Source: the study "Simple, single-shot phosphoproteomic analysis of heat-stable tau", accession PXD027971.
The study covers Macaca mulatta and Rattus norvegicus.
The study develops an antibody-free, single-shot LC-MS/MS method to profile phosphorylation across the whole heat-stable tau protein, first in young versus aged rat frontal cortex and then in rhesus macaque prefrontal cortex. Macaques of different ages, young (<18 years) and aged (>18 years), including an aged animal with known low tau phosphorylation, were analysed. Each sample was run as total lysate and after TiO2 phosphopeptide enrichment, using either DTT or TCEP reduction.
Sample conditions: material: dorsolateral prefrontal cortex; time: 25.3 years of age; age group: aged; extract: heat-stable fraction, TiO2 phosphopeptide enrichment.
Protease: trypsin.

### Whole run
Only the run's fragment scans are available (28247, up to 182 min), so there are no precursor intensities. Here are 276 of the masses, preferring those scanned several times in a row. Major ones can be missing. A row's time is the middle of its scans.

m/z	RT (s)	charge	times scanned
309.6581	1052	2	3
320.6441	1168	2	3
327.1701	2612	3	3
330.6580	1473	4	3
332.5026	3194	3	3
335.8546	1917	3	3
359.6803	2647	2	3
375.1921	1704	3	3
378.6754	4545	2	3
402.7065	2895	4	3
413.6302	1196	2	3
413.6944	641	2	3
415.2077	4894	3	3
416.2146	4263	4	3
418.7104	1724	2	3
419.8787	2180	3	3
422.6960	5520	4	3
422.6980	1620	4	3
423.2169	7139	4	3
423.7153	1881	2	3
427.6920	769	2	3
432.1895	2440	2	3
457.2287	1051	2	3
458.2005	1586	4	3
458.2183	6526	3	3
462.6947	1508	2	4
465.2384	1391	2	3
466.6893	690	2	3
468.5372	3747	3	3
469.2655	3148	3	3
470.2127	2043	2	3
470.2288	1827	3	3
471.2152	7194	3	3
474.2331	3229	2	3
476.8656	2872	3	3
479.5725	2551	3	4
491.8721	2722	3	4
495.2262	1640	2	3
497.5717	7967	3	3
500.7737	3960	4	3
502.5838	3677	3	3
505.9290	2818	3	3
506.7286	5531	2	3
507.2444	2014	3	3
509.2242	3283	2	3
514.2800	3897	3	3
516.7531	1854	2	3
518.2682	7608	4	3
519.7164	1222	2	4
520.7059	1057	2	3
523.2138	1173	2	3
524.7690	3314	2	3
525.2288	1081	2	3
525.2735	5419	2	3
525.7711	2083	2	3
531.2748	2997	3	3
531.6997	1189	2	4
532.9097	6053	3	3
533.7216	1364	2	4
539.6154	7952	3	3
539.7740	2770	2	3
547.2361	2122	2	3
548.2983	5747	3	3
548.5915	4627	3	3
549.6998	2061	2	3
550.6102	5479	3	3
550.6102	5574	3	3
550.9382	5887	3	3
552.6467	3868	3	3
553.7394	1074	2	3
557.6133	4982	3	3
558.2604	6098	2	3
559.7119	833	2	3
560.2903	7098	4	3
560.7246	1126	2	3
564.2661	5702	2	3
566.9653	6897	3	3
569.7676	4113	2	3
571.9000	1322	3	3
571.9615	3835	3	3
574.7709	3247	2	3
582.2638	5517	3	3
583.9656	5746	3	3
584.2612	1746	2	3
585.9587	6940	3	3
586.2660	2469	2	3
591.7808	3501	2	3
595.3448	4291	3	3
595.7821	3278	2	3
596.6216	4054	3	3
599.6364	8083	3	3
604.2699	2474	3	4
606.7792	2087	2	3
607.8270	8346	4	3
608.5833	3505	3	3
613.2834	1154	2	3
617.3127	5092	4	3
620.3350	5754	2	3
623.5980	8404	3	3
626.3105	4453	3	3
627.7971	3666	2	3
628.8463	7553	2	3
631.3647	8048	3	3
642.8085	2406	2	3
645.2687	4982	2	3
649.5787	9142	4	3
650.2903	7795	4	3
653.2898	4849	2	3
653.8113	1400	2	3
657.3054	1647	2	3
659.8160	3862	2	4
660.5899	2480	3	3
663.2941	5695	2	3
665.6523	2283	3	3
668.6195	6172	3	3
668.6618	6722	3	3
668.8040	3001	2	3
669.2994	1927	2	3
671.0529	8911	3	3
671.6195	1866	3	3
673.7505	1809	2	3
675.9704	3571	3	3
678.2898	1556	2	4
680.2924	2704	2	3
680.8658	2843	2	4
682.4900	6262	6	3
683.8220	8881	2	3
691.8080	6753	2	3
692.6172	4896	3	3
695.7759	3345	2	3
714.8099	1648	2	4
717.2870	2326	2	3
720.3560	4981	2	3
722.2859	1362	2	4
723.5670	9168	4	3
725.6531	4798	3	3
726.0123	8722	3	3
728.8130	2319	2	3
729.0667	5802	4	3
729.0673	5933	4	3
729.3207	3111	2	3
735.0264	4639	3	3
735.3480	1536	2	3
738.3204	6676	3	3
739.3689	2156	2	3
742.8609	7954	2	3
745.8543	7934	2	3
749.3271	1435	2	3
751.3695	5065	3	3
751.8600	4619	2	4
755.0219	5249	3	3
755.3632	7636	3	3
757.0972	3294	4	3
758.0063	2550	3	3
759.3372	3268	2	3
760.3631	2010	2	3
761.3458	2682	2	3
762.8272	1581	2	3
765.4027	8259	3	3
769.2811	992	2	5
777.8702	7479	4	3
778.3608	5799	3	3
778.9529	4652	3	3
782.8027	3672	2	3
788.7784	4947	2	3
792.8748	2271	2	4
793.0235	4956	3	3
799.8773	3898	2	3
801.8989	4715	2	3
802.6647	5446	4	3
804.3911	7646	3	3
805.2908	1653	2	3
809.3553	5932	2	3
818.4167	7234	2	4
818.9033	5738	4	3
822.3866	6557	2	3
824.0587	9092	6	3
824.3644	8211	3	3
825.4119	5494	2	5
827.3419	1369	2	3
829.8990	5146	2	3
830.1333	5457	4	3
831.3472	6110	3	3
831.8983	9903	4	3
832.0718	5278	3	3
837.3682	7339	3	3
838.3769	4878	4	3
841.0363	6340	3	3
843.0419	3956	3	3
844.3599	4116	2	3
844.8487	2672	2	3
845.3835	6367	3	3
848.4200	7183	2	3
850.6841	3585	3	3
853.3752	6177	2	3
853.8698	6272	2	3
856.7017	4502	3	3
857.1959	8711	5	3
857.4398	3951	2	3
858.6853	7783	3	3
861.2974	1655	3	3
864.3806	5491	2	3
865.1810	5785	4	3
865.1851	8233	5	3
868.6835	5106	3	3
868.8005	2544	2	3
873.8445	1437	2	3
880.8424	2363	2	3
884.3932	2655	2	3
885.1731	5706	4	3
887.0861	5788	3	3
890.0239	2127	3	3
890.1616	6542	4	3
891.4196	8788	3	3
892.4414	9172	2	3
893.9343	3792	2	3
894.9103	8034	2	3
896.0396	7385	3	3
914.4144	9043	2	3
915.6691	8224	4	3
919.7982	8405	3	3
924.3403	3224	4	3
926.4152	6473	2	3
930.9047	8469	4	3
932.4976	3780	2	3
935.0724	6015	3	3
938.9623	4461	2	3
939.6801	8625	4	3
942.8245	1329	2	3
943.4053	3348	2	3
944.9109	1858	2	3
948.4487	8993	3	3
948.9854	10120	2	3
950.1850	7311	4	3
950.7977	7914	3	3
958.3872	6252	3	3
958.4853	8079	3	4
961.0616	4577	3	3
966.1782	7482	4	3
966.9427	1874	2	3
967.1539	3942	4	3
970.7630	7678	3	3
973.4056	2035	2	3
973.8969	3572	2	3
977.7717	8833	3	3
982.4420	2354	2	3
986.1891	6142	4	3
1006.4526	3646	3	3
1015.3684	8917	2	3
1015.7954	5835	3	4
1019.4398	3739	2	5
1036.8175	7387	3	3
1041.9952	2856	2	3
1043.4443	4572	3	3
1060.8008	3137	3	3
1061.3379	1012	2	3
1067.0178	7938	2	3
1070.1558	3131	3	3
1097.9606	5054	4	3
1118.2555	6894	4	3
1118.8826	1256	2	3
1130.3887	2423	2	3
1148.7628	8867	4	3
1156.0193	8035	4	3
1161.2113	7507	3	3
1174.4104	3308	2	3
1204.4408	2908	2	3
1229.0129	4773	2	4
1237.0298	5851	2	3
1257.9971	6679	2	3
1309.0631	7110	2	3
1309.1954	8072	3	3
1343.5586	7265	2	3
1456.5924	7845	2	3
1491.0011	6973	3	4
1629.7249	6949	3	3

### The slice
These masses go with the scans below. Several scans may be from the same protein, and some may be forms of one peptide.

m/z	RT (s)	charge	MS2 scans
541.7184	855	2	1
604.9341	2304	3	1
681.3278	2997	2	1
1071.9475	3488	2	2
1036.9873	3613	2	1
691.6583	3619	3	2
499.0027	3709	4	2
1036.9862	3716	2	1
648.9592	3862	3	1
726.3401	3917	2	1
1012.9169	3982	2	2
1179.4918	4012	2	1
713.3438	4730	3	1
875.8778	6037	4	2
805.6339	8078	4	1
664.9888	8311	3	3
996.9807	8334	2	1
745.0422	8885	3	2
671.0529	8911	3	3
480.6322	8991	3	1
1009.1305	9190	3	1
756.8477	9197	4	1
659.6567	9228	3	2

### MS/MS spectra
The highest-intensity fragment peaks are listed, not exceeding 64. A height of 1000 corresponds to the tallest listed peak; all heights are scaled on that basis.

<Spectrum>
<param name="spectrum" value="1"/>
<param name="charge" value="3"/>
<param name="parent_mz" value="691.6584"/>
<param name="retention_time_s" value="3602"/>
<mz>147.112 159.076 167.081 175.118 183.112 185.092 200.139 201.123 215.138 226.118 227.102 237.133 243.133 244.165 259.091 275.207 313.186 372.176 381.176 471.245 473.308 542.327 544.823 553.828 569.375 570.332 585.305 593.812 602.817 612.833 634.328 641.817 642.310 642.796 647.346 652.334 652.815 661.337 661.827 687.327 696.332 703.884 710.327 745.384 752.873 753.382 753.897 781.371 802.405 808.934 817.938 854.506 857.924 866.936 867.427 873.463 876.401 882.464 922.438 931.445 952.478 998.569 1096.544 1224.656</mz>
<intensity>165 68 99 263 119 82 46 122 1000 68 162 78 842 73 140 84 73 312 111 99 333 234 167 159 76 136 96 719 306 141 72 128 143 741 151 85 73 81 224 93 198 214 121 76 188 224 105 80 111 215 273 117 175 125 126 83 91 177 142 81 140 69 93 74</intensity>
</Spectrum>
Ions assigned: 147.112 y1, 275.207 y2, 473.308 y4, 952.478 y8, 1096.544 y10, 661.827 y12^2, 243.133 b2, 372.176 b3, 471.245 b4, 542.327 y5-98, 854.506 y8-98, 998.569 y10-98, 1224.656 y12-98, 612.833 y12-98^2, 652.815 y12-18^2, 696.332 y13-98^2, 752.873 y14-98^2, 802.405 y15-98^2, 866.936 y16-98^2, 931.445 y17-98^2, 215.138 a2, 167.081 SP-18 internal, 185.092 SP internal, 227.102 PE internal, 259.091 EE internal, 313.186 PSK internal
Best candidate: IEEVLS(ph)PEGSPSKS(ph)PTKK - 95%

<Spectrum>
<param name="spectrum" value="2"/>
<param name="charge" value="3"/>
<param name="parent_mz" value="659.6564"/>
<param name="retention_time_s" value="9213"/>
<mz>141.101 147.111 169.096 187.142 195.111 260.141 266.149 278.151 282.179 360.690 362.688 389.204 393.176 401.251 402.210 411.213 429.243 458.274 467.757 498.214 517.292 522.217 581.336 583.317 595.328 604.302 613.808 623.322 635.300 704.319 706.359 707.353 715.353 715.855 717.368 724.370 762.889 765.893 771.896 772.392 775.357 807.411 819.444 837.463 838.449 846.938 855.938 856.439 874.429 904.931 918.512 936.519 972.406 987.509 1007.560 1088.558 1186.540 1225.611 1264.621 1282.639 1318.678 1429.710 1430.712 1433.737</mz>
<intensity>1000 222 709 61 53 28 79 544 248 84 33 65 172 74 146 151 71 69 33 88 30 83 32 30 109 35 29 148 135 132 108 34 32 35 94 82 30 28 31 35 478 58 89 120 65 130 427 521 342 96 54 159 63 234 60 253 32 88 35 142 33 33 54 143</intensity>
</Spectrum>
Ions assigned: 147.111 y1, 278.151 y2, 393.176 y3, 522.217 y4, 635.300 y5, 972.406 y8, 1186.540 y10, 904.931 y16^2, 169.096 b2, 266.149 b3, 260.141 y2-18, 704.319 y6-98, 775.357 y7-98, 874.429 y8-98, 987.509 y9-98, 1088.558 y10-98, 1225.611 y11-98, 1282.639 y12-98, 1429.710 y13-98, 715.353 y13-98^2, 771.896 y14-98^2, 807.411 y15-98^2, 855.938 y16-98^2, 141.101 a2, 195.111 PP internal, 282.179 PAL internal, 429.243 PALF internal, 583.317 PPALFG internal, 623.322 PALFGH internal, 715.855 y13-98^2 13C, 772.392 y14-98^2 13C, 856.439 y16-98^2 13C, 1430.712 y13-98 13C
Best candidate: APPALFGHTLVAS(ph)LEDMK - 99%

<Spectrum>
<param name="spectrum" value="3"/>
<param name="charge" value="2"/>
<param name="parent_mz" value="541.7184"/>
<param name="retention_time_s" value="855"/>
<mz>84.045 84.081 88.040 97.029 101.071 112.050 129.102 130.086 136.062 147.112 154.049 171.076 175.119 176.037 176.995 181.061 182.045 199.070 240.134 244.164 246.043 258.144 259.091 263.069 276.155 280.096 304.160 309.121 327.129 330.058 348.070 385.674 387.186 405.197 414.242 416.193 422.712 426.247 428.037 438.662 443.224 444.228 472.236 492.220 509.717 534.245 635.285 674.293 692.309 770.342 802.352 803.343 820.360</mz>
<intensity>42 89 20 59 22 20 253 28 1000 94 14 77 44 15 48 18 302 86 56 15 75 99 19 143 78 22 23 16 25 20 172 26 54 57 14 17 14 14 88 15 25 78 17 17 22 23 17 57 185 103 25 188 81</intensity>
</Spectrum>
Ions assigned: 147.112 y1, 276.155 y2, 405.197 y3, 534.245 y4, 635.285 y5, 692.309 y6, 820.360 y7, 263.069 b2, 129.102 y1-18, 130.086 y1-17, 258.144 y2-18, 387.186 y3-18, 674.293 y6-18, 802.352 y7-18, 803.343 y7-17, 199.070 b2-64, 327.129 b3-64, 88.040 a1, 509.717 precursor-64^2, 84.045 E-18 immonium, 84.081 K-17 immonium, 101.071 Q immonium
Best candidate: DM(ox)QGTEEEK - 99%

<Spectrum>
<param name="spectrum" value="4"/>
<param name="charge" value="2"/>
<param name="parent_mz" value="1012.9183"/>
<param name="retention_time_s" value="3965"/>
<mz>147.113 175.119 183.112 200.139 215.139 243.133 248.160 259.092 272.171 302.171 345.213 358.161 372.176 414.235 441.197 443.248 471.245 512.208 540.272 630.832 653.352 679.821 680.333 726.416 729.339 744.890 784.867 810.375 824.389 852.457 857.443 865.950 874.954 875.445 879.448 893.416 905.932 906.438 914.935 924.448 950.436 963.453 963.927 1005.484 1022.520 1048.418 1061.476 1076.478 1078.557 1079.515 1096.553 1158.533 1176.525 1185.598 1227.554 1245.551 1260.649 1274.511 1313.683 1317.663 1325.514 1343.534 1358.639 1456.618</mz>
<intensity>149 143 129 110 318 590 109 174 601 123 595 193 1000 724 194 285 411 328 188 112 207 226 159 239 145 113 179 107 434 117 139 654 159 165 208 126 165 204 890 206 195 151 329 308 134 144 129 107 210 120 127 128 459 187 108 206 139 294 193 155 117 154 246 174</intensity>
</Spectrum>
Relative to scan 1, the neutral mass is about 48.13 Da lighter. Shared peaks include scan 1's b2, b3, b4 and y1. Moved by the same mass: scan 1's y10 to 1048.418 (y9 here).
Ions assigned: 147.113 y1, 248.160 y2, 345.213 y3, 512.208 y4, 824.389 y7, 1048.418 y9, 1274.511 y11, 243.133 b2, 372.176 b3, 471.245 b4, 414.235 y4-98, 726.416 y7-98, 893.416 y8-98, 950.436 y9-98, 1176.525 y11-98, 1343.534 y12-98, 1456.618 y13-98, 653.352 b6-98, 879.448 b8-98, 215.139 a2, 443.248 a4, 963.927 precursor-98^2, 259.092 EE internal, 358.161 EEV internal
Best candidate: IEEVLS(ph)PEGS(ph)PSKS(ph)PTK - 99%

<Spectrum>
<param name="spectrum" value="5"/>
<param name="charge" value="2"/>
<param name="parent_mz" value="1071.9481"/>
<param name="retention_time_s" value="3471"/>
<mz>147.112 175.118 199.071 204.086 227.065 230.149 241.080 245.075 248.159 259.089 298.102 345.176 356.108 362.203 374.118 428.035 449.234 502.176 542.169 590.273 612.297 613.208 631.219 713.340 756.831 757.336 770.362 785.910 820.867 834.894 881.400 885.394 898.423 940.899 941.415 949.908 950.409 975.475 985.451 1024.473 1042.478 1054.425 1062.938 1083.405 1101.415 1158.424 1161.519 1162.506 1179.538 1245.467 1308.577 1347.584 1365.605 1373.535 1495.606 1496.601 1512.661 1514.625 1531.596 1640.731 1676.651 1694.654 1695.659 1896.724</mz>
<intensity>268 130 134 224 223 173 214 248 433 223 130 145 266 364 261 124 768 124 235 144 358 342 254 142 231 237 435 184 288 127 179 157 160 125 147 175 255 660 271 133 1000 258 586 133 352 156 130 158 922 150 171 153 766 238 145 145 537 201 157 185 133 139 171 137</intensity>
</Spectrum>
Ions assigned: 147.112 y1, 248.159 y2, 362.203 y3, 449.234 y4, 612.297 y5, 713.340 y6, 770.362 y7, 898.423 y8, 985.451 y9, 1042.478 y10, 1179.538 y11, 590.273 y11^2, 1308.577 y12, 1365.605 y13, 1512.661 y14, 756.831 y14^2, 1640.731 y16, 820.867 y16^2, 885.394 y17^2, 949.908 y18^2, 245.075 b2, 374.118 b3, 631.219 b6, 1101.415 b10, 1158.424 b11, 1245.467 b12, 1373.535 b13, 1531.596 b15, 1694.654 b16, 230.149 y2-18, 345.176 y3-17, 881.400 y8-17, 1024.473 y10-18, 1161.519 y11-18, 1162.506 y11-17, 1347.584 y13-18, 940.899 y18-18^2, 227.065 b2-18, 356.108 b3-18, 542.169 b5-18, 613.208 b6-18, 1083.405 b10-18, 1676.651 b16-18, 1062.938 precursor-18^2, 241.080 EE-18 internal, 259.089 EE internal, 757.336 y14^2 13C, 950.409 y18^2 13C, 1695.659 b16 13C
Best candidate: EDEEGAFGEHGSQGTYSNTK - 99%

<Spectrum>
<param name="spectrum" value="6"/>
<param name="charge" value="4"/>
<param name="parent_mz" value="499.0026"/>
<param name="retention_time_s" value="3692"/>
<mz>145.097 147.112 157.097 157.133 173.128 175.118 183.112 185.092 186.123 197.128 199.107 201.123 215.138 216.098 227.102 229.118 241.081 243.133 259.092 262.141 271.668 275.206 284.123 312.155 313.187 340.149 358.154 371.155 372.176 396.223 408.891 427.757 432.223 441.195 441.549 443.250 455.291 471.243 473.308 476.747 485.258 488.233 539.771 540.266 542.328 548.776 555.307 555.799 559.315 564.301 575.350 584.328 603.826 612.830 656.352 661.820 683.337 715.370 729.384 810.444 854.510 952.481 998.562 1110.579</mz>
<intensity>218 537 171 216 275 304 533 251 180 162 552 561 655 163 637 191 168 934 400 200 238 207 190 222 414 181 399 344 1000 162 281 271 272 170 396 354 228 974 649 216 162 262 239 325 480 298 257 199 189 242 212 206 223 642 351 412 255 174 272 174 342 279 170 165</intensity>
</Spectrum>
Compared with scan 1, this peptide measures about 79.97 Da lighter. Recurring here: that scan's b2, b3, b4, y1, y2, y4, y8 and y12^2.
Ions assigned: 147.112 y1, 275.206 y2, 473.308 y4, 952.481 y8, 476.747 y8^2, 548.776 y10^2, 661.820 y12^2, 441.549 y12^3, 243.133 b2, 372.176 b3, 471.243 b4, 584.328 b5, 542.328 y5-98, 271.668 y5-98^2, 854.510 y8-98, 427.757 y8-98^2, 998.562 y10-98, 539.771 y10-18^2, 564.301 y11-98^2, 612.830 y12-98^2, 656.352 y13-98^2, 215.138 a2, 443.250 a4, 157.097 SP-28 internal, 173.128 LS-28 internal, 183.112 LS-18 internal, 185.092 SP internal, 199.107 PT internal, 201.123 LS internal, 227.102 PE internal, 229.118 EV internal, 241.081 EE-18 internal, 259.092 EE internal, 284.123 PEG internal, 313.187 PSK internal, 371.155 SPEG internal
Best candidate: IEEVLSPEGSPSKS(ph)PTKK - 98%

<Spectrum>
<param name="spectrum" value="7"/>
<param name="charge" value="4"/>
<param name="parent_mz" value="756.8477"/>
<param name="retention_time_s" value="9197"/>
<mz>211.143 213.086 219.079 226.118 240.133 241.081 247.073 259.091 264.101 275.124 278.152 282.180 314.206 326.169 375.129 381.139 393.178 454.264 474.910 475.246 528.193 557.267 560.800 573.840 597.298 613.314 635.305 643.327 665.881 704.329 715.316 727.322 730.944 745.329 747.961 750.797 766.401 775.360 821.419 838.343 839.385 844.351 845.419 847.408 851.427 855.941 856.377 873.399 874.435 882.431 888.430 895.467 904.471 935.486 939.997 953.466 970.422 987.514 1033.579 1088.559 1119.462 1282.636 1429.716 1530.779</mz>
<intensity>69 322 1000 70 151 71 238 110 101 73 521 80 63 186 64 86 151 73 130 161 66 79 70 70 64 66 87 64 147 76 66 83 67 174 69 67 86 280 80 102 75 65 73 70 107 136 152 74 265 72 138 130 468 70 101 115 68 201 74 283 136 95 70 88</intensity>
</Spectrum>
Relative to scan 2, this peptide measures about 1047.41 Da heavier. Recurring here: that scan's y2, y3 and y5.
Ions assigned: 278.152 y2, 393.178 y3, 635.305 y5, 953.466 y17^2, 247.073 b2, 375.129 b3, 1119.462 b10, 704.329 y6-98, 775.360 y7-98, 874.435 y8-98, 987.514 y9-98, 1088.559 y10-98, 613.314 y11-98^2, 1282.636 y12-98, 1429.716 y13-98, 847.408 y15-18^2, 855.941 y16-98^2, 904.471 y17-98^2, 939.997 y18-98^2, 219.079 a2, 241.081 EE-18 internal, 259.091 EE internal, 282.180 PAL internal, 314.206 TLV internal
Best candidate: DMQGTEEEKAPPALFGHTLVAS(ph)LEDMK - 99%

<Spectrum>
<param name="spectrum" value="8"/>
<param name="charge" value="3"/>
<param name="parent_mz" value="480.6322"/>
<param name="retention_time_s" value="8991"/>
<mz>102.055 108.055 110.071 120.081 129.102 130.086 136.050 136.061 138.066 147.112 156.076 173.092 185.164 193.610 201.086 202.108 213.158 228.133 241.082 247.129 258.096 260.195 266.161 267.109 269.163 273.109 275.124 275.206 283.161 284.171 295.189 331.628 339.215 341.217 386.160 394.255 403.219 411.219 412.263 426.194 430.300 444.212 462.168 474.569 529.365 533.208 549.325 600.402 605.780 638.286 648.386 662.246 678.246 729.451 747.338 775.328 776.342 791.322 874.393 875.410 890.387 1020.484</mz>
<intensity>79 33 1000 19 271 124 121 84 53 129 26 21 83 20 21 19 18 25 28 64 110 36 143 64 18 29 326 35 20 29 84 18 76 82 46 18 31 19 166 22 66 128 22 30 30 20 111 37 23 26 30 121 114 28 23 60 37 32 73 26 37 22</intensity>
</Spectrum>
Ions assigned: 147.112 y1, 260.195 y2, 430.300 y4, 529.365 y5, 600.402 y6, 729.451 y7, 213.158 b2, 341.217 b3, 129.102 y1-18, 130.086 y1-17, 185.164 a2, 102.055 E immonium
Best candidate: IVQVVTAEAVAVLK - 90%

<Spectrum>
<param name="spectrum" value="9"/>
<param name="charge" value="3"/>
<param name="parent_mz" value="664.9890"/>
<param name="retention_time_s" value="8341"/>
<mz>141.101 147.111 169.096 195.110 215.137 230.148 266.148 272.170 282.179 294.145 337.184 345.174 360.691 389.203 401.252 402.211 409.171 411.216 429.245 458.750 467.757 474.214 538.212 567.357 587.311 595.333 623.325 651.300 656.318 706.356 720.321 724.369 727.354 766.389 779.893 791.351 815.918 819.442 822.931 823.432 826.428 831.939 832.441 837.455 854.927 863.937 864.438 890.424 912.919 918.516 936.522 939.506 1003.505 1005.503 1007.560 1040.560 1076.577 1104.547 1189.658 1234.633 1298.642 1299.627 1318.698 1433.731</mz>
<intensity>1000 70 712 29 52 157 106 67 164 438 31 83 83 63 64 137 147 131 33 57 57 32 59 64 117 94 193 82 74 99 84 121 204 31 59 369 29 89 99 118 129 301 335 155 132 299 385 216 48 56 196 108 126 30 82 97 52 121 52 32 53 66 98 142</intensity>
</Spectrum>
Relative to scan 2, this peptide measures about 16.00 Da heavier. Shared peaks include scan 2's b2, b3 and y1. Moved by the same mass, divided by the ion's charge: that scan's y2 to 294.145, y3 to 409.171, y4 to 538.212, y5 to 651.300, y16^2 to 912.919.
Ions assigned: 147.111 y1, 294.145 y2, 409.171 y3, 538.212 y4, 651.300 y5, 912.919 y16^2, 169.096 b2, 266.148 b3, 337.184 b4, 230.148 y2-64, 345.174 y3-64, 474.214 y4-64, 720.321 y6-98, 791.351 y7-98, 890.424 y8-98, 1003.505 y9-98, 1104.547 y10-98, 779.893 y14-98^2, 863.937 y16-98^2, 141.101 a2, 195.110 PP internal, 215.137 TL internal, 282.179 PAL internal, 429.245 PALF internal, 623.325 PALFGH internal, 864.438 y16-98^2 13C
Best candidate: APPALFGHTLVAS(ph)LEDM(ox)K - 99%

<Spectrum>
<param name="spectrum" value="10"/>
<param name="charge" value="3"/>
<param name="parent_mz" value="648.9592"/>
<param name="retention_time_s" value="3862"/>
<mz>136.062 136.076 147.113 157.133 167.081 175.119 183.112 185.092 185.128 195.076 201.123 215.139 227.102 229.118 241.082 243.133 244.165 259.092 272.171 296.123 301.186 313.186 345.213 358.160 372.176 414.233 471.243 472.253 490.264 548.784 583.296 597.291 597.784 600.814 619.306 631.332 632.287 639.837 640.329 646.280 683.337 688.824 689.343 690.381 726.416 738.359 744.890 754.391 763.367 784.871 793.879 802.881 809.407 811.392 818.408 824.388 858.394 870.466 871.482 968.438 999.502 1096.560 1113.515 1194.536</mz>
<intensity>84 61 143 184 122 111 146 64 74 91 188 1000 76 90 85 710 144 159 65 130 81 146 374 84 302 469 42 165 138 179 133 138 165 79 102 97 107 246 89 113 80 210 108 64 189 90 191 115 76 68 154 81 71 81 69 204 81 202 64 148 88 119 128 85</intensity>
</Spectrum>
Compared with scan 4, the neutral mass is about 79.97 Da lighter. Shared peaks include that scan's b2, b3, b4, y1, y3 and y7. Moved by the same mass: scan 4's y9 to 968.438, y11 to 1194.536.
Ions assigned: 147.113 y1, 345.213 y3, 824.388 y7, 968.438 y9, 1194.536 y11, 243.133 b2, 372.176 b3, 471.243 b4, 414.233 y4-98, 726.416 y7-98, 870.466 y9-98, 999.502 y10-98, 1096.560 y11-98, 548.784 y11-98^2, 632.287 y12-98^2, 688.824 y13-98^2, 738.359 y14-98^2, 802.881 y15-98^2, 215.139 a2, 167.081 SP-18 internal, 185.092 SP internal, 201.123 EV-28 internal, 227.102 PE internal, 229.118 EV internal, 241.082 EE-18 internal, 259.092 EE internal, 313.186 PSK internal, 358.160 EEV internal
Best candidate: IEEVLS(ph)PEGSPSKS(ph)PTK - 95%

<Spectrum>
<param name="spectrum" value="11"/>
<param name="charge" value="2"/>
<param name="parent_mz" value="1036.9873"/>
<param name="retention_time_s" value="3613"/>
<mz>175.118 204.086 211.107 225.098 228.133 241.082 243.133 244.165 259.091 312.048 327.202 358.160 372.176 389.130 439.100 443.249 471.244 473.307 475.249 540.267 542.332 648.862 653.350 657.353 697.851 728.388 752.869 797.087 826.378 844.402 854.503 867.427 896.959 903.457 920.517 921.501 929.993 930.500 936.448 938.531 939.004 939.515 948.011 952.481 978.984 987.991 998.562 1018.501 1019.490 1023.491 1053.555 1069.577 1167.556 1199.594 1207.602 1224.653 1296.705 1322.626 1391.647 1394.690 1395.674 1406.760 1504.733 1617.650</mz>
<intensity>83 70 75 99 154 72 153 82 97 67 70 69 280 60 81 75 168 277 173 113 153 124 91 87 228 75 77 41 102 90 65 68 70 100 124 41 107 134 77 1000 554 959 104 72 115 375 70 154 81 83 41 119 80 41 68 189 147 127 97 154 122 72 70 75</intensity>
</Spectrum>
The same neutral mass as scan 1, in a different charge state and at about the same time. The peaks in common include scan 1's b2, b3, b4, y4 and y8.
Ions assigned: 473.307 y4, 952.481 y8, 1322.626 y12, 243.133 b2, 372.176 b3, 471.244 b4, 542.332 y5-98, 854.503 y8-98, 998.562 y10-98, 1224.653 y12-98, 1391.647 y13-98, 1504.733 y14-98, 752.869 y14-98^2, 653.350 b6-98, 1023.491 b10-98, 443.249 a4, 987.991 precursor-98^2, 327.202 PTK internal, 358.160 EEV internal
Best candidate: IEEVLS(ph)PEGSPSKS(ph)PTKK - 85%; none of these - 15%

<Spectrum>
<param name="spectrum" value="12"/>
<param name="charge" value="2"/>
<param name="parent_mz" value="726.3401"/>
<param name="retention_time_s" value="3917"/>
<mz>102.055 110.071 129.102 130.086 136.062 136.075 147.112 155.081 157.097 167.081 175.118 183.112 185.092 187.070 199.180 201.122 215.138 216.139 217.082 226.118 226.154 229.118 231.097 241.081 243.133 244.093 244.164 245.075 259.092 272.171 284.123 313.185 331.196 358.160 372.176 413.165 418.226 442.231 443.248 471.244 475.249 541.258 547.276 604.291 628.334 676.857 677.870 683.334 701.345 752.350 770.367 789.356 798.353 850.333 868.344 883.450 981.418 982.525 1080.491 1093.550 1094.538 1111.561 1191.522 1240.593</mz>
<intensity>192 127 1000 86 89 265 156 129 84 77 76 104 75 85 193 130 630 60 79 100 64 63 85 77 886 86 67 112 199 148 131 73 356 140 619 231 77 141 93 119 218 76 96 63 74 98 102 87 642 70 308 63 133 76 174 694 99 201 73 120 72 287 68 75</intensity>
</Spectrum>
Against scan 10, the neutral mass is about 493.19 Da lighter. Recurring here: that scan's b2, b3, b4 and y1. Moved by the same mass: scan 10's y7 to 331.196 (y3 here), y9 to 475.249 (y5 here), y11 to 701.345 (y7 here).
Ions assigned: 147.112 y1, 331.196 y3, 418.226 y4, 475.249 y5, 604.291 y6, 701.345 y7, 868.344 y8, 981.418 y9, 1080.491 y10, 243.133 b2, 372.176 b3, 471.244 b4, 129.102 y1-18, 130.086 y1-17, 313.185 y3-18, 683.334 y7-18, 770.367 y8-98, 850.333 y8-18, 883.450 y9-98, 442.231 y9-98^2, 982.525 y10-98, 1111.561 y11-98, 1191.522 y11-18, 1240.593 y12-98, 215.138 a2, 443.248 a4, 157.097 SP-28 internal, 167.081 SP-18 internal, 185.092 SP internal, 187.070 EG internal, 201.122 EV-28 internal, 229.118 EV internal, 231.097 EE-28 internal, 241.081 EE-18 internal, 259.092 EE internal, 284.123 PEG internal, 358.160 EEV internal, 102.055 E immonium
Best candidate: IEEVLS(ph)PEGSPSK - 99%

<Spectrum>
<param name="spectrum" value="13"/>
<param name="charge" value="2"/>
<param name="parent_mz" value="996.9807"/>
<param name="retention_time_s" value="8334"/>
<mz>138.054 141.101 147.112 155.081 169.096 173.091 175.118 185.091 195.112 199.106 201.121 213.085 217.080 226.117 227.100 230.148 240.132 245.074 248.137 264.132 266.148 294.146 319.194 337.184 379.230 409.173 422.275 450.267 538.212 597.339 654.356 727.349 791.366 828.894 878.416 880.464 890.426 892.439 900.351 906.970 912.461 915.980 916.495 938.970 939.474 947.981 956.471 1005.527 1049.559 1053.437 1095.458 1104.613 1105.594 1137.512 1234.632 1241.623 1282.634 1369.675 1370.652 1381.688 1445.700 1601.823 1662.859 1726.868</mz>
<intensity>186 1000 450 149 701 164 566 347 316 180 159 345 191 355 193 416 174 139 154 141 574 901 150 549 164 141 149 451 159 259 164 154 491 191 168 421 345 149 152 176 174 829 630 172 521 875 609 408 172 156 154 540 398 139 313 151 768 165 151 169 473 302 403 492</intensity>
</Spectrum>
The same neutral mass as scan 9, at another charge and at about the same time. The peaks in common include that scan's b2, b3, b4, y1, y2, y3 and y4.
Ions assigned: 147.112 y1, 294.146 y2, 409.173 y3, 538.212 y4, 169.096 b2, 266.148 b3, 337.184 b4, 450.267 b5, 597.339 b6, 654.356 b7, 1104.613 b11, 230.148 y2-64, 890.426 y8-98, 1241.623 y11-98, 1445.700 y13-98, 1726.868 y16-98, 912.461 y17-98^2, 248.137 b3-18, 1601.823 b16-98, 141.101 a2, 422.275 a5, 947.981 precursor-98^2, 195.112 PP internal, 217.080 ED-28 internal, 245.074 ED internal, 379.230 PPAL internal
Best candidate: APPALFGHTLVAS(ph)LEDM(ox)K - 98%

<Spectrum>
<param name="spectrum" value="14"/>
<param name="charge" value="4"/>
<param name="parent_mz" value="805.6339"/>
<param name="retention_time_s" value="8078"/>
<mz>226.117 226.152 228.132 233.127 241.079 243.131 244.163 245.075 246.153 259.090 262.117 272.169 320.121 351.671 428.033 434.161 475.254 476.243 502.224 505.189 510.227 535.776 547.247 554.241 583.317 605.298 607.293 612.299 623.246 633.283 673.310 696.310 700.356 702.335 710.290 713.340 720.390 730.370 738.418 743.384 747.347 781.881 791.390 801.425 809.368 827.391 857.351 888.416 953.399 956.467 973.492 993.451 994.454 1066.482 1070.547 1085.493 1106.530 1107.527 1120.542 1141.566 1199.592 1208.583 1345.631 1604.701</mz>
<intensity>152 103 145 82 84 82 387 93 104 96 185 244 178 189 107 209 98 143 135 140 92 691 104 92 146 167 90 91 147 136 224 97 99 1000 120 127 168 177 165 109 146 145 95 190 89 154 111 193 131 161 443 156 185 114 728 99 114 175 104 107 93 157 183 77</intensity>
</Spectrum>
Ions assigned: 244.163 y2, 973.492 y9, 1070.547 y10, 535.776 y10^2, 320.121 b3, 434.161 b4, 547.247 b5, 226.152 y2-18, 956.467 y9-17, 713.340 y14-17^2, 505.189 PYED internal, 633.283 PYEDK internal
Best candidate: DGFNIEEPYEDKPDKTAEAPPSEAMTLPK - 60%; none of these - 40%

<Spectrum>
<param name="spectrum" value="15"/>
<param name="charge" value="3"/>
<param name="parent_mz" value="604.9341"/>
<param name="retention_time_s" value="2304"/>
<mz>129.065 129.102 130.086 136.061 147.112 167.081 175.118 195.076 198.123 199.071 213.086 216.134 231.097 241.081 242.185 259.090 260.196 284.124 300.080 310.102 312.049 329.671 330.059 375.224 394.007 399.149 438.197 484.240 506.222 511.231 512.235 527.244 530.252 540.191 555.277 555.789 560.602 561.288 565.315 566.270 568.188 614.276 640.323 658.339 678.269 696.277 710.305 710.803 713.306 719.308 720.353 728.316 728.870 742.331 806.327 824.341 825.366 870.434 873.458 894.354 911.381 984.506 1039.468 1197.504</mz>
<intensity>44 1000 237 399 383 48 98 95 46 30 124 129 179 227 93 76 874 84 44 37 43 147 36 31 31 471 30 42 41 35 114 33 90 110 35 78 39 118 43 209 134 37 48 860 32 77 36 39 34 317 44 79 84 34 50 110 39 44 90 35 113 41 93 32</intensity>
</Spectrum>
Ions assigned: 147.112 y1, 260.196 y2, 375.224 y3, 561.288 y5, 658.339 y6, 329.671 y6^2, 873.458 y8, 565.315 y10^2, 259.090 b2, 129.102 y1-18, 130.086 y1-17, 242.185 y2-18, 640.323 y6-18, 984.506 y9-17, 728.870 y13-98^2, 241.081 b2-18, 728.316 b13-98^2, 231.097 a2, 198.123 SK-18 internal, 216.134 SK internal, 284.124 PGE internal, 399.149 PGED internal, 512.235 PGEDL internal
Best candidate: EEES(ph)EKQSKPGEDLK - 98%

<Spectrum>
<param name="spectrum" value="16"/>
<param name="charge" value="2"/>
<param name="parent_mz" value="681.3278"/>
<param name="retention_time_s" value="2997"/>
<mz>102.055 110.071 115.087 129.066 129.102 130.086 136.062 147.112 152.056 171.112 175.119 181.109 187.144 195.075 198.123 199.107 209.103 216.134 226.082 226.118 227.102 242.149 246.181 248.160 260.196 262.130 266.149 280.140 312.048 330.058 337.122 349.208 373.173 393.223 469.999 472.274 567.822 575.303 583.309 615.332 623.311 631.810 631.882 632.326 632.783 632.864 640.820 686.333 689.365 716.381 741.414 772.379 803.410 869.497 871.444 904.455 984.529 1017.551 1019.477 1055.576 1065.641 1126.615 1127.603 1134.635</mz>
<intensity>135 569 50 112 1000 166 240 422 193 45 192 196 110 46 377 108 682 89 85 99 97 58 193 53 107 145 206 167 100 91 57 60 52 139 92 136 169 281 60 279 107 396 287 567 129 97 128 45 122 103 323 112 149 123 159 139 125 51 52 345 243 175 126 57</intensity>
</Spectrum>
Ions assigned: 147.112 y1, 248.160 y2, 349.208 y3, 575.303 y5, 209.103 b2, 280.140 b3, 393.223 b4, 129.102 y1-18, 130.086 y1-17, 686.333 y6-17, 772.379 y7-98, 871.444 y8-98, 984.529 y9-98, 1055.576 y10-98, 1126.615 y11-98, 262.130 b3-18, 689.365 b7-98, 181.109 a2, 102.055 E immonium, 110.071 H immonium
Best candidate: HAALVS(ph)QPETTK - 99%

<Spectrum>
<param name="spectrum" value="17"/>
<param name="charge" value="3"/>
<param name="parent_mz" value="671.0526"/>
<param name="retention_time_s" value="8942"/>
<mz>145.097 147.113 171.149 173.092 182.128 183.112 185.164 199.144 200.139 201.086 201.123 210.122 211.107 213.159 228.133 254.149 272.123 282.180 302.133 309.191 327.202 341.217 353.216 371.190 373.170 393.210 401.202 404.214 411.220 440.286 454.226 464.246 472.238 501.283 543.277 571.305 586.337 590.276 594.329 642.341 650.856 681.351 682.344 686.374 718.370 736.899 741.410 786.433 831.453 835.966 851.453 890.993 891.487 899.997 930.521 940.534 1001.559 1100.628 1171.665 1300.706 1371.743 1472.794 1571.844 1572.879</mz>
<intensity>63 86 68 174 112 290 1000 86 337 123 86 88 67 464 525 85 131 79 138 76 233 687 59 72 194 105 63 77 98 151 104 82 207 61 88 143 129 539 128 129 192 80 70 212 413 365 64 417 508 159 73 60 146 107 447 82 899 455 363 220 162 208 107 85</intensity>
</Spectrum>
Against scan 8, this peptide measures about 571.26 Da heavier. Shared peaks include that scan's b2, b3 and y1. Shifted by that mass: that scan's y2 to 831.453 (y7 here), y4 to 1001.559 (y9 here), y5 to 1100.628 (y10 here), y6 to 1171.665 (y11 here), y7 to 1300.706 (y12 here).
Ions assigned: 147.113 y1, 404.214 y3, 590.276 y5, 718.370 y6, 831.453 y7, 930.521 y8, 1001.559 y9, 501.283 y9^2, 1100.628 y10, 1171.665 y11, 586.337 y11^2, 1300.706 y12, 650.856 y12^2, 1371.743 y13, 686.374 y13^2, 1472.794 y14, 736.899 y14^2, 786.433 y15^2, 835.966 y16^2, 899.997 y17^2, 213.159 b2, 341.217 b3, 440.286 b4, 642.341 y12-17^2, 890.993 y17-18^2, 891.487 y17-17^2, 185.164 a2, 145.097 TA-28 internal, 171.149 VV-28 internal, 173.092 TA internal, 183.112 VT-18 internal, 199.144 VV internal, 200.139 VQ-28 internal, 201.086 AE internal, 201.123 VT internal, 228.133 VQ internal, 272.123 AEA internal, 302.133 TAE internal, 327.202 VQV internal, 371.190 AEAV internal, 373.170 TAEA internal, 401.202 VTAE internal
Best candidate: IVQVVTAEAVAVLKGEQEK - 99%

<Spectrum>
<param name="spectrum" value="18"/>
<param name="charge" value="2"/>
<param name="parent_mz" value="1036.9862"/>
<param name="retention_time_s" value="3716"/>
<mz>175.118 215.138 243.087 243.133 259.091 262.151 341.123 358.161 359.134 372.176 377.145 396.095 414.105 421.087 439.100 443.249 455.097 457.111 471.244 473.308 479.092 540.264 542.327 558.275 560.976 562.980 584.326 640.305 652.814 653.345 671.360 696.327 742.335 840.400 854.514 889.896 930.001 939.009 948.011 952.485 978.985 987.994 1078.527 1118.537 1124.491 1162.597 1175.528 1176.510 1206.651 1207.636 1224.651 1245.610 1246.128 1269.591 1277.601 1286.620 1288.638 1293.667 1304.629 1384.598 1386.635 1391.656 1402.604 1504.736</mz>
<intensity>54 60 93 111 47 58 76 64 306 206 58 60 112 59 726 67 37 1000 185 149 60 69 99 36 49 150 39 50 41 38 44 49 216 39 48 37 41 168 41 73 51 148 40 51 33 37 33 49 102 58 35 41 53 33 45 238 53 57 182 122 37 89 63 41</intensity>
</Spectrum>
Same precursor as scan 11, but 2 min later. A modification may sit on another residue here, which would move the fragments between the two sites. Recurring here: that scan's b2, b3, b4, y4 and y8.
Ions assigned: 473.308 y4, 640.305 y5, 952.485 y8, 1176.510 y10, 1402.604 y12, 243.133 b2, 372.176 b3, 471.244 b4, 584.326 b5, 671.360 b6, 542.327 y5-98, 854.514 y8-98, 1078.527 y10-98, 1304.629 y12-98, 1384.598 y12-18, 652.814 y12-98^2, 1391.656 y13-98, 696.327 y13-98^2, 1504.736 y14-98, 653.345 b6-18, 215.138 a2, 443.249 a4, 987.994 precursor-98^2, 358.161 EEV internal
Best candidate: IEEVLSPEGS(ph)PSKS(ph)PTKK - 98%

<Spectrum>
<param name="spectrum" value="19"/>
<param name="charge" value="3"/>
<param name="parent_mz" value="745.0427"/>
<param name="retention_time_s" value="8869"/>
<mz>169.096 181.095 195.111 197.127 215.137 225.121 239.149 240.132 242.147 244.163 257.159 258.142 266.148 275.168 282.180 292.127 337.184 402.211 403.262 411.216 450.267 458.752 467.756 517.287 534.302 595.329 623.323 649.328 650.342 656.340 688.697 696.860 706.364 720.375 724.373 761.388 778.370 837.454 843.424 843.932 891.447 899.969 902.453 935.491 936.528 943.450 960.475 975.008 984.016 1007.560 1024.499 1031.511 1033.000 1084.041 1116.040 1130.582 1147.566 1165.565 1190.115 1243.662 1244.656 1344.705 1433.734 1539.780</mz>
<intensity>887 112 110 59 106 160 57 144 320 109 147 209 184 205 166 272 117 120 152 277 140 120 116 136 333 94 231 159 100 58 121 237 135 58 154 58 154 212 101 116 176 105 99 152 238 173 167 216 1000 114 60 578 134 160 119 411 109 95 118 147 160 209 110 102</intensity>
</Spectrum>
Compared with scan 2, this peptide measures about 256.16 Da heavier. Recurring here: scan 2's b2 and b3. Moved by the same mass: that scan's y1 to 403.262 (y3 here), y2 to 534.302 (y4 here), y3 to 649.328 (y5 here), y4 to 778.370 (y6 here), y5 to 891.447 (y7 here).
Ions assigned: 275.168 y2, 403.262 y3, 534.302 y4, 649.328 y5, 778.370 y6, 891.447 y7, 1033.000 y18^2, 169.096 b2, 266.148 b3, 337.184 b4, 450.267 b5, 257.159 y2-18, 258.142 y2-17, 960.475 y8-98, 1031.511 y9-98, 1130.582 y10-98, 1243.662 y11-98, 1344.705 y12-98, 843.424 y15-98^2, 899.969 y16-98^2, 935.491 y17-98^2, 984.016 y18-98^2, 1024.499 y18-17^2, 195.111 PP internal, 197.127 TL-18 internal, 215.137 TL internal, 282.180 PAL internal, 623.323 PALFGH internal, 843.932 y15-98^2 13C, 1244.656 y11-98 13C
Best candidate: APPALFGHTLVAS(ph)LEDMKQK - 99%

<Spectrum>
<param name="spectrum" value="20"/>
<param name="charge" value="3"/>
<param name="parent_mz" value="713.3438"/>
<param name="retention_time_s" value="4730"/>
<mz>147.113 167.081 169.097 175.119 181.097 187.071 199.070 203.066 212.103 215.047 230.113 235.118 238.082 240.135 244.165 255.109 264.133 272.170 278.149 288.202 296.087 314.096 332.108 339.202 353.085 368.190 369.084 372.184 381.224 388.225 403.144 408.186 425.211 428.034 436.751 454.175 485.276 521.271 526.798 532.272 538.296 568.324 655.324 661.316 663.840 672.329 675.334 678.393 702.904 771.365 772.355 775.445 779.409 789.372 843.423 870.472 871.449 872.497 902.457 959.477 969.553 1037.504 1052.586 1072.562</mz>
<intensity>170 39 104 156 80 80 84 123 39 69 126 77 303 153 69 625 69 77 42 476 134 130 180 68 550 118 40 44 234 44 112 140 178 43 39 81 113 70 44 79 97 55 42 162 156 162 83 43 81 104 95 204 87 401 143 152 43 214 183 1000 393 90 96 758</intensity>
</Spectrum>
Ions assigned: 147.113 y1, 381.224 y3, 678.393 y6, 775.445 y7, 388.225 y7^2, 872.497 y8, 436.751 y8^2, 969.553 y9, 485.276 y9^2, 332.108 b3, 403.144 b4, 1052.586 y10-98, 526.798 y10-98^2, 199.070 b2-18, 314.096 b3-18
Best candidate: (ac)-SSDASQGVITT(ph)PPPPSIPHK - 90%

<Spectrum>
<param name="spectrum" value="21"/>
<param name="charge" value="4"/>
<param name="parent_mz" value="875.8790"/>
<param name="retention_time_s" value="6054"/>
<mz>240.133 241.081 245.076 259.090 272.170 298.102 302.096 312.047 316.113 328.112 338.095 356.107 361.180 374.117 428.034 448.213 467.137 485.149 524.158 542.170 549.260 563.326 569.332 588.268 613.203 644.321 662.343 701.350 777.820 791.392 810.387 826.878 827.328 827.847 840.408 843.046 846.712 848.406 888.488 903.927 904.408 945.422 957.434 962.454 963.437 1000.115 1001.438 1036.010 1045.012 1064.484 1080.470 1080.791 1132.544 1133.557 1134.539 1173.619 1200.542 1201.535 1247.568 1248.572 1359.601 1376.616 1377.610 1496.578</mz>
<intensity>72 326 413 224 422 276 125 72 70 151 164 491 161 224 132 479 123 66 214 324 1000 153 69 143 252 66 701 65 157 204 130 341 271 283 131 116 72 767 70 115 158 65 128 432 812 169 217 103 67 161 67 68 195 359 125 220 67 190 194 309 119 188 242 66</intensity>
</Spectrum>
Ions assigned: 361.180 y3, 448.213 y4, 549.260 y5, 662.343 y6, 791.392 y7, 848.406 y8, 962.454 y9, 1132.544 y11, 1247.568 y12, 1376.616 y13, 903.927 y17^2, 1064.484 y20^2, 1200.542 y23^2, 957.434 y27^3, 1000.115 y29^3, 245.076 b2, 374.117 b3, 945.422 y9-17, 1359.601 y13-17, 356.107 b3-18, 485.149 b4-18, 542.170 b5-18, 613.203 b6-18, 241.081 EE-18 internal, 259.090 EE internal, 298.102 EEG-18 internal, 302.096 EN(deam)G internal, 316.113 EEG internal, 1377.610 y13 13C
Best candidate: EDEEGAFGEHGSQGTYSNTKEN(deam)GINGELTSADR - 90%; EDEEGAFGEHGSQGTYSNTKENGIN(deam)GELTSADR - 5%

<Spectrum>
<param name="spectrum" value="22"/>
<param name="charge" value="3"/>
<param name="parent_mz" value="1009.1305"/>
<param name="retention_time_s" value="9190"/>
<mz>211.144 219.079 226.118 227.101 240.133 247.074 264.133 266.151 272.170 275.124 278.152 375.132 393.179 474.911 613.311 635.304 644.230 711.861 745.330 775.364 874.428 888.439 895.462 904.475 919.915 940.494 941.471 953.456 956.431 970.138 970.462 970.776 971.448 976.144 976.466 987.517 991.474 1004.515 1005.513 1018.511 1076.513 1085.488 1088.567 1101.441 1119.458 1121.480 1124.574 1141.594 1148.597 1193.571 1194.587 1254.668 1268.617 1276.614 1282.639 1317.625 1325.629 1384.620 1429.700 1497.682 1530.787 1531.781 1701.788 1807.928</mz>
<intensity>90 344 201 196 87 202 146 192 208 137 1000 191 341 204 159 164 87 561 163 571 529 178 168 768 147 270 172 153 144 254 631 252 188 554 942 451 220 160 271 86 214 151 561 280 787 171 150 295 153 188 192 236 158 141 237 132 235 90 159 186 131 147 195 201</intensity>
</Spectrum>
Ions assigned: 278.152 y2, 393.179 y3, 635.304 y5, 1085.488 y9, 953.456 y17^2, 1325.629 y24^2, 247.074 b2, 375.132 b3, 1119.458 b10, 1497.682 b14, 1701.788 b16, 919.915 b17^2, 1076.513 b20^2, 775.364 y7-98, 874.428 y8-98, 987.517 y9-98, 1088.567 y10-98, 613.311 y11-98^2, 1282.639 y12-98, 1429.700 y13-98, 1807.928 y17-98, 904.475 y17-98^2, 644.230 b6-18, 1101.441 b10-18, 219.079 a2, 976.144 precursor-98^3, 266.151 APP internal
Best candidate: DMQGTEEEKAPPALFGHTLVAS(ph)LEDMK with an M+1 precursor - 99%

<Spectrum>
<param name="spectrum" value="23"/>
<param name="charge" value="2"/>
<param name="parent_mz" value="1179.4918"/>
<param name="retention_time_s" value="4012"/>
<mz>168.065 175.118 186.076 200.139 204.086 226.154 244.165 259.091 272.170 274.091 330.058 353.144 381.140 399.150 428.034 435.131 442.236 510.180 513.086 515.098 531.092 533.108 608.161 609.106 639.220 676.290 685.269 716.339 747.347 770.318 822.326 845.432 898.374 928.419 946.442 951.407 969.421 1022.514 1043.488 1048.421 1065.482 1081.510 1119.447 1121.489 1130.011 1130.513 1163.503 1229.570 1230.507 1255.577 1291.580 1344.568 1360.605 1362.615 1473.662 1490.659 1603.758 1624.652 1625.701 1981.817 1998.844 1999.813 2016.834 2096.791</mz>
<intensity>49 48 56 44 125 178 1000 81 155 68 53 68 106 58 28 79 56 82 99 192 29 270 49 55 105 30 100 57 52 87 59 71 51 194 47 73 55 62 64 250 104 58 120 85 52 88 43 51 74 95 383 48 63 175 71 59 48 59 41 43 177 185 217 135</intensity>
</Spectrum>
Ions assigned: 244.165 y2, 716.339 y6, 928.419 y8, 1065.482 y9, 1291.580 y11, 1362.615 y12, 1490.659 y13, 1603.758 y14, 259.091 b2, 226.154 y2-18, 1473.662 y13-17, 399.150 b4-98, 608.161 b5-18, 770.318 b7-98, 898.374 b8-98, 969.421 b9-98, 951.407 b17-98^2, 2016.834 b18-98, 2096.791 b18-18, 1130.513 precursor-98^2, 685.269 PDEVED internal
Best candidate: EES(ph)AEELQAPEHPDEVEDPK - 99%

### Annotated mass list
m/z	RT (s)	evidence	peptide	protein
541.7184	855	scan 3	DM(ox)QGTEEEK	Microtubule-associated protein (G7N8T0)
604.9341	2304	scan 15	EEES(ph)EKQSKPGEDLK	Microtubule-associated protein (G7N8T0)
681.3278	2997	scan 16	HAALVS(ph)QPETTK	Microtubule-associated protein (G7N8T0)
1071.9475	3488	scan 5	EDEEGAFGEHGSQGTYSNTK	Microtubule-associated protein (G7N8T0)
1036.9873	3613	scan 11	IEEVLS(ph)PEGSPSKS(ph)PTKK	Class II aldolase/adducin N-terminal domain-containing protein (A0A8J8XTH3)
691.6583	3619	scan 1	IEEVLS(ph)PEGSPSKS(ph)PTKK	Class II aldolase/adducin N-terminal domain-containing protein (A0A8J8XTH3)
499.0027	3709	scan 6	IEEVLSPEGSPSKS(ph)PTKK	Class II aldolase/adducin N-terminal domain-containing protein (A0A8J8XTH3)
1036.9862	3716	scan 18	IEEVLSPEGS(ph)PSKS(ph)PTKK	Class II aldolase/adducin N-terminal domain-containing protein (A0A8J8XTH3)
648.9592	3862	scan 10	IEEVLS(ph)PEGSPSKS(ph)PTK	Class II aldolase/adducin N-terminal domain-containing protein (A0A8J8XTH3)
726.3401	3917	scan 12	IEEVLS(ph)PEGSPSK	Class II aldolase/adducin N-terminal domain-containing protein (A0A8J8XTH3)
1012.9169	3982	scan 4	IEEVLS(ph)PEGS(ph)PSKS(ph)PTK	Class II aldolase/adducin N-terminal domain-containing protein (A0A8J8XTH3)
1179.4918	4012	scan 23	EES(ph)AEELQAPEHPDEVEDPK	C14H11orf58
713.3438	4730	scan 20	(ac)-SSDASQGVITT(ph)PPPPSIPHK	Class II aldolase/adducin N-terminal domain-containing protein (A0A8J8XTH3)
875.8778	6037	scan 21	EDEEGAFGEHGSQGTYSNTKEN(deam)GINGELTSADR (site uncertain)	Microtubule-associated protein (G7N8T0)
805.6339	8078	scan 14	DGFNIEEPYEDKPDKTAEAPPSEAMTLPK (uncertain)	a variant or close relative of Microtubule-associated protein (G7N8T0), if the peptide is right
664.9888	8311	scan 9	APPALFGHTLVAS(ph)LEDM(ox)K	Microtubule-associated protein (G7N8T0)
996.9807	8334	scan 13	APPALFGHTLVAS(ph)LEDM(ox)K	Microtubule-associated protein (G7N8T0)
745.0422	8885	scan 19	APPALFGHTLVAS(ph)LEDMKQK	Microtubule-associated protein (G7N8T0)
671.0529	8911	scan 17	IVQVVTAEAVAVLKGEQEK	Microtubule-associated protein (G7N8T0)
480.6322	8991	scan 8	IVQVVTAEAVAVLK	Microtubule-associated protein (G7N8T0)
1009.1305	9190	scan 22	DMQGTEEEKAPPALFGHTLVAS(ph)LEDMK with an M+1 precursor	Microtubule-associated protein (G7N8T0)
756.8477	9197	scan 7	DMQGTEEEKAPPALFGHTLVAS(ph)LEDMK	Microtubule-associated protein (G7N8T0)
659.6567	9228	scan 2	APPALFGHTLVAS(ph)LEDMK	Microtubule-associated protein (G7N8T0)

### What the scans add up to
- Scans 1, 4, 6, 10, 11, 12, 18 and 20: 4 peptides of Class II aldolase/adducin N-terminal domain-containing protein (EGK_20056, A0A8J8XTH3). These scans cover residues 2-21 and 668-685 of its 706 residues.
- Scans 2, 3, 5, 7, 8, 9, 13, 15, 16, 17, 19, 21 and 22: 10 peptides of Microtubule-associated protein (EGK_04746, G7N8T0). These scans cover residues 52-84, 94-112, 179-205 and 212-240 of its 1827 residues. Scan 14 may belong here too.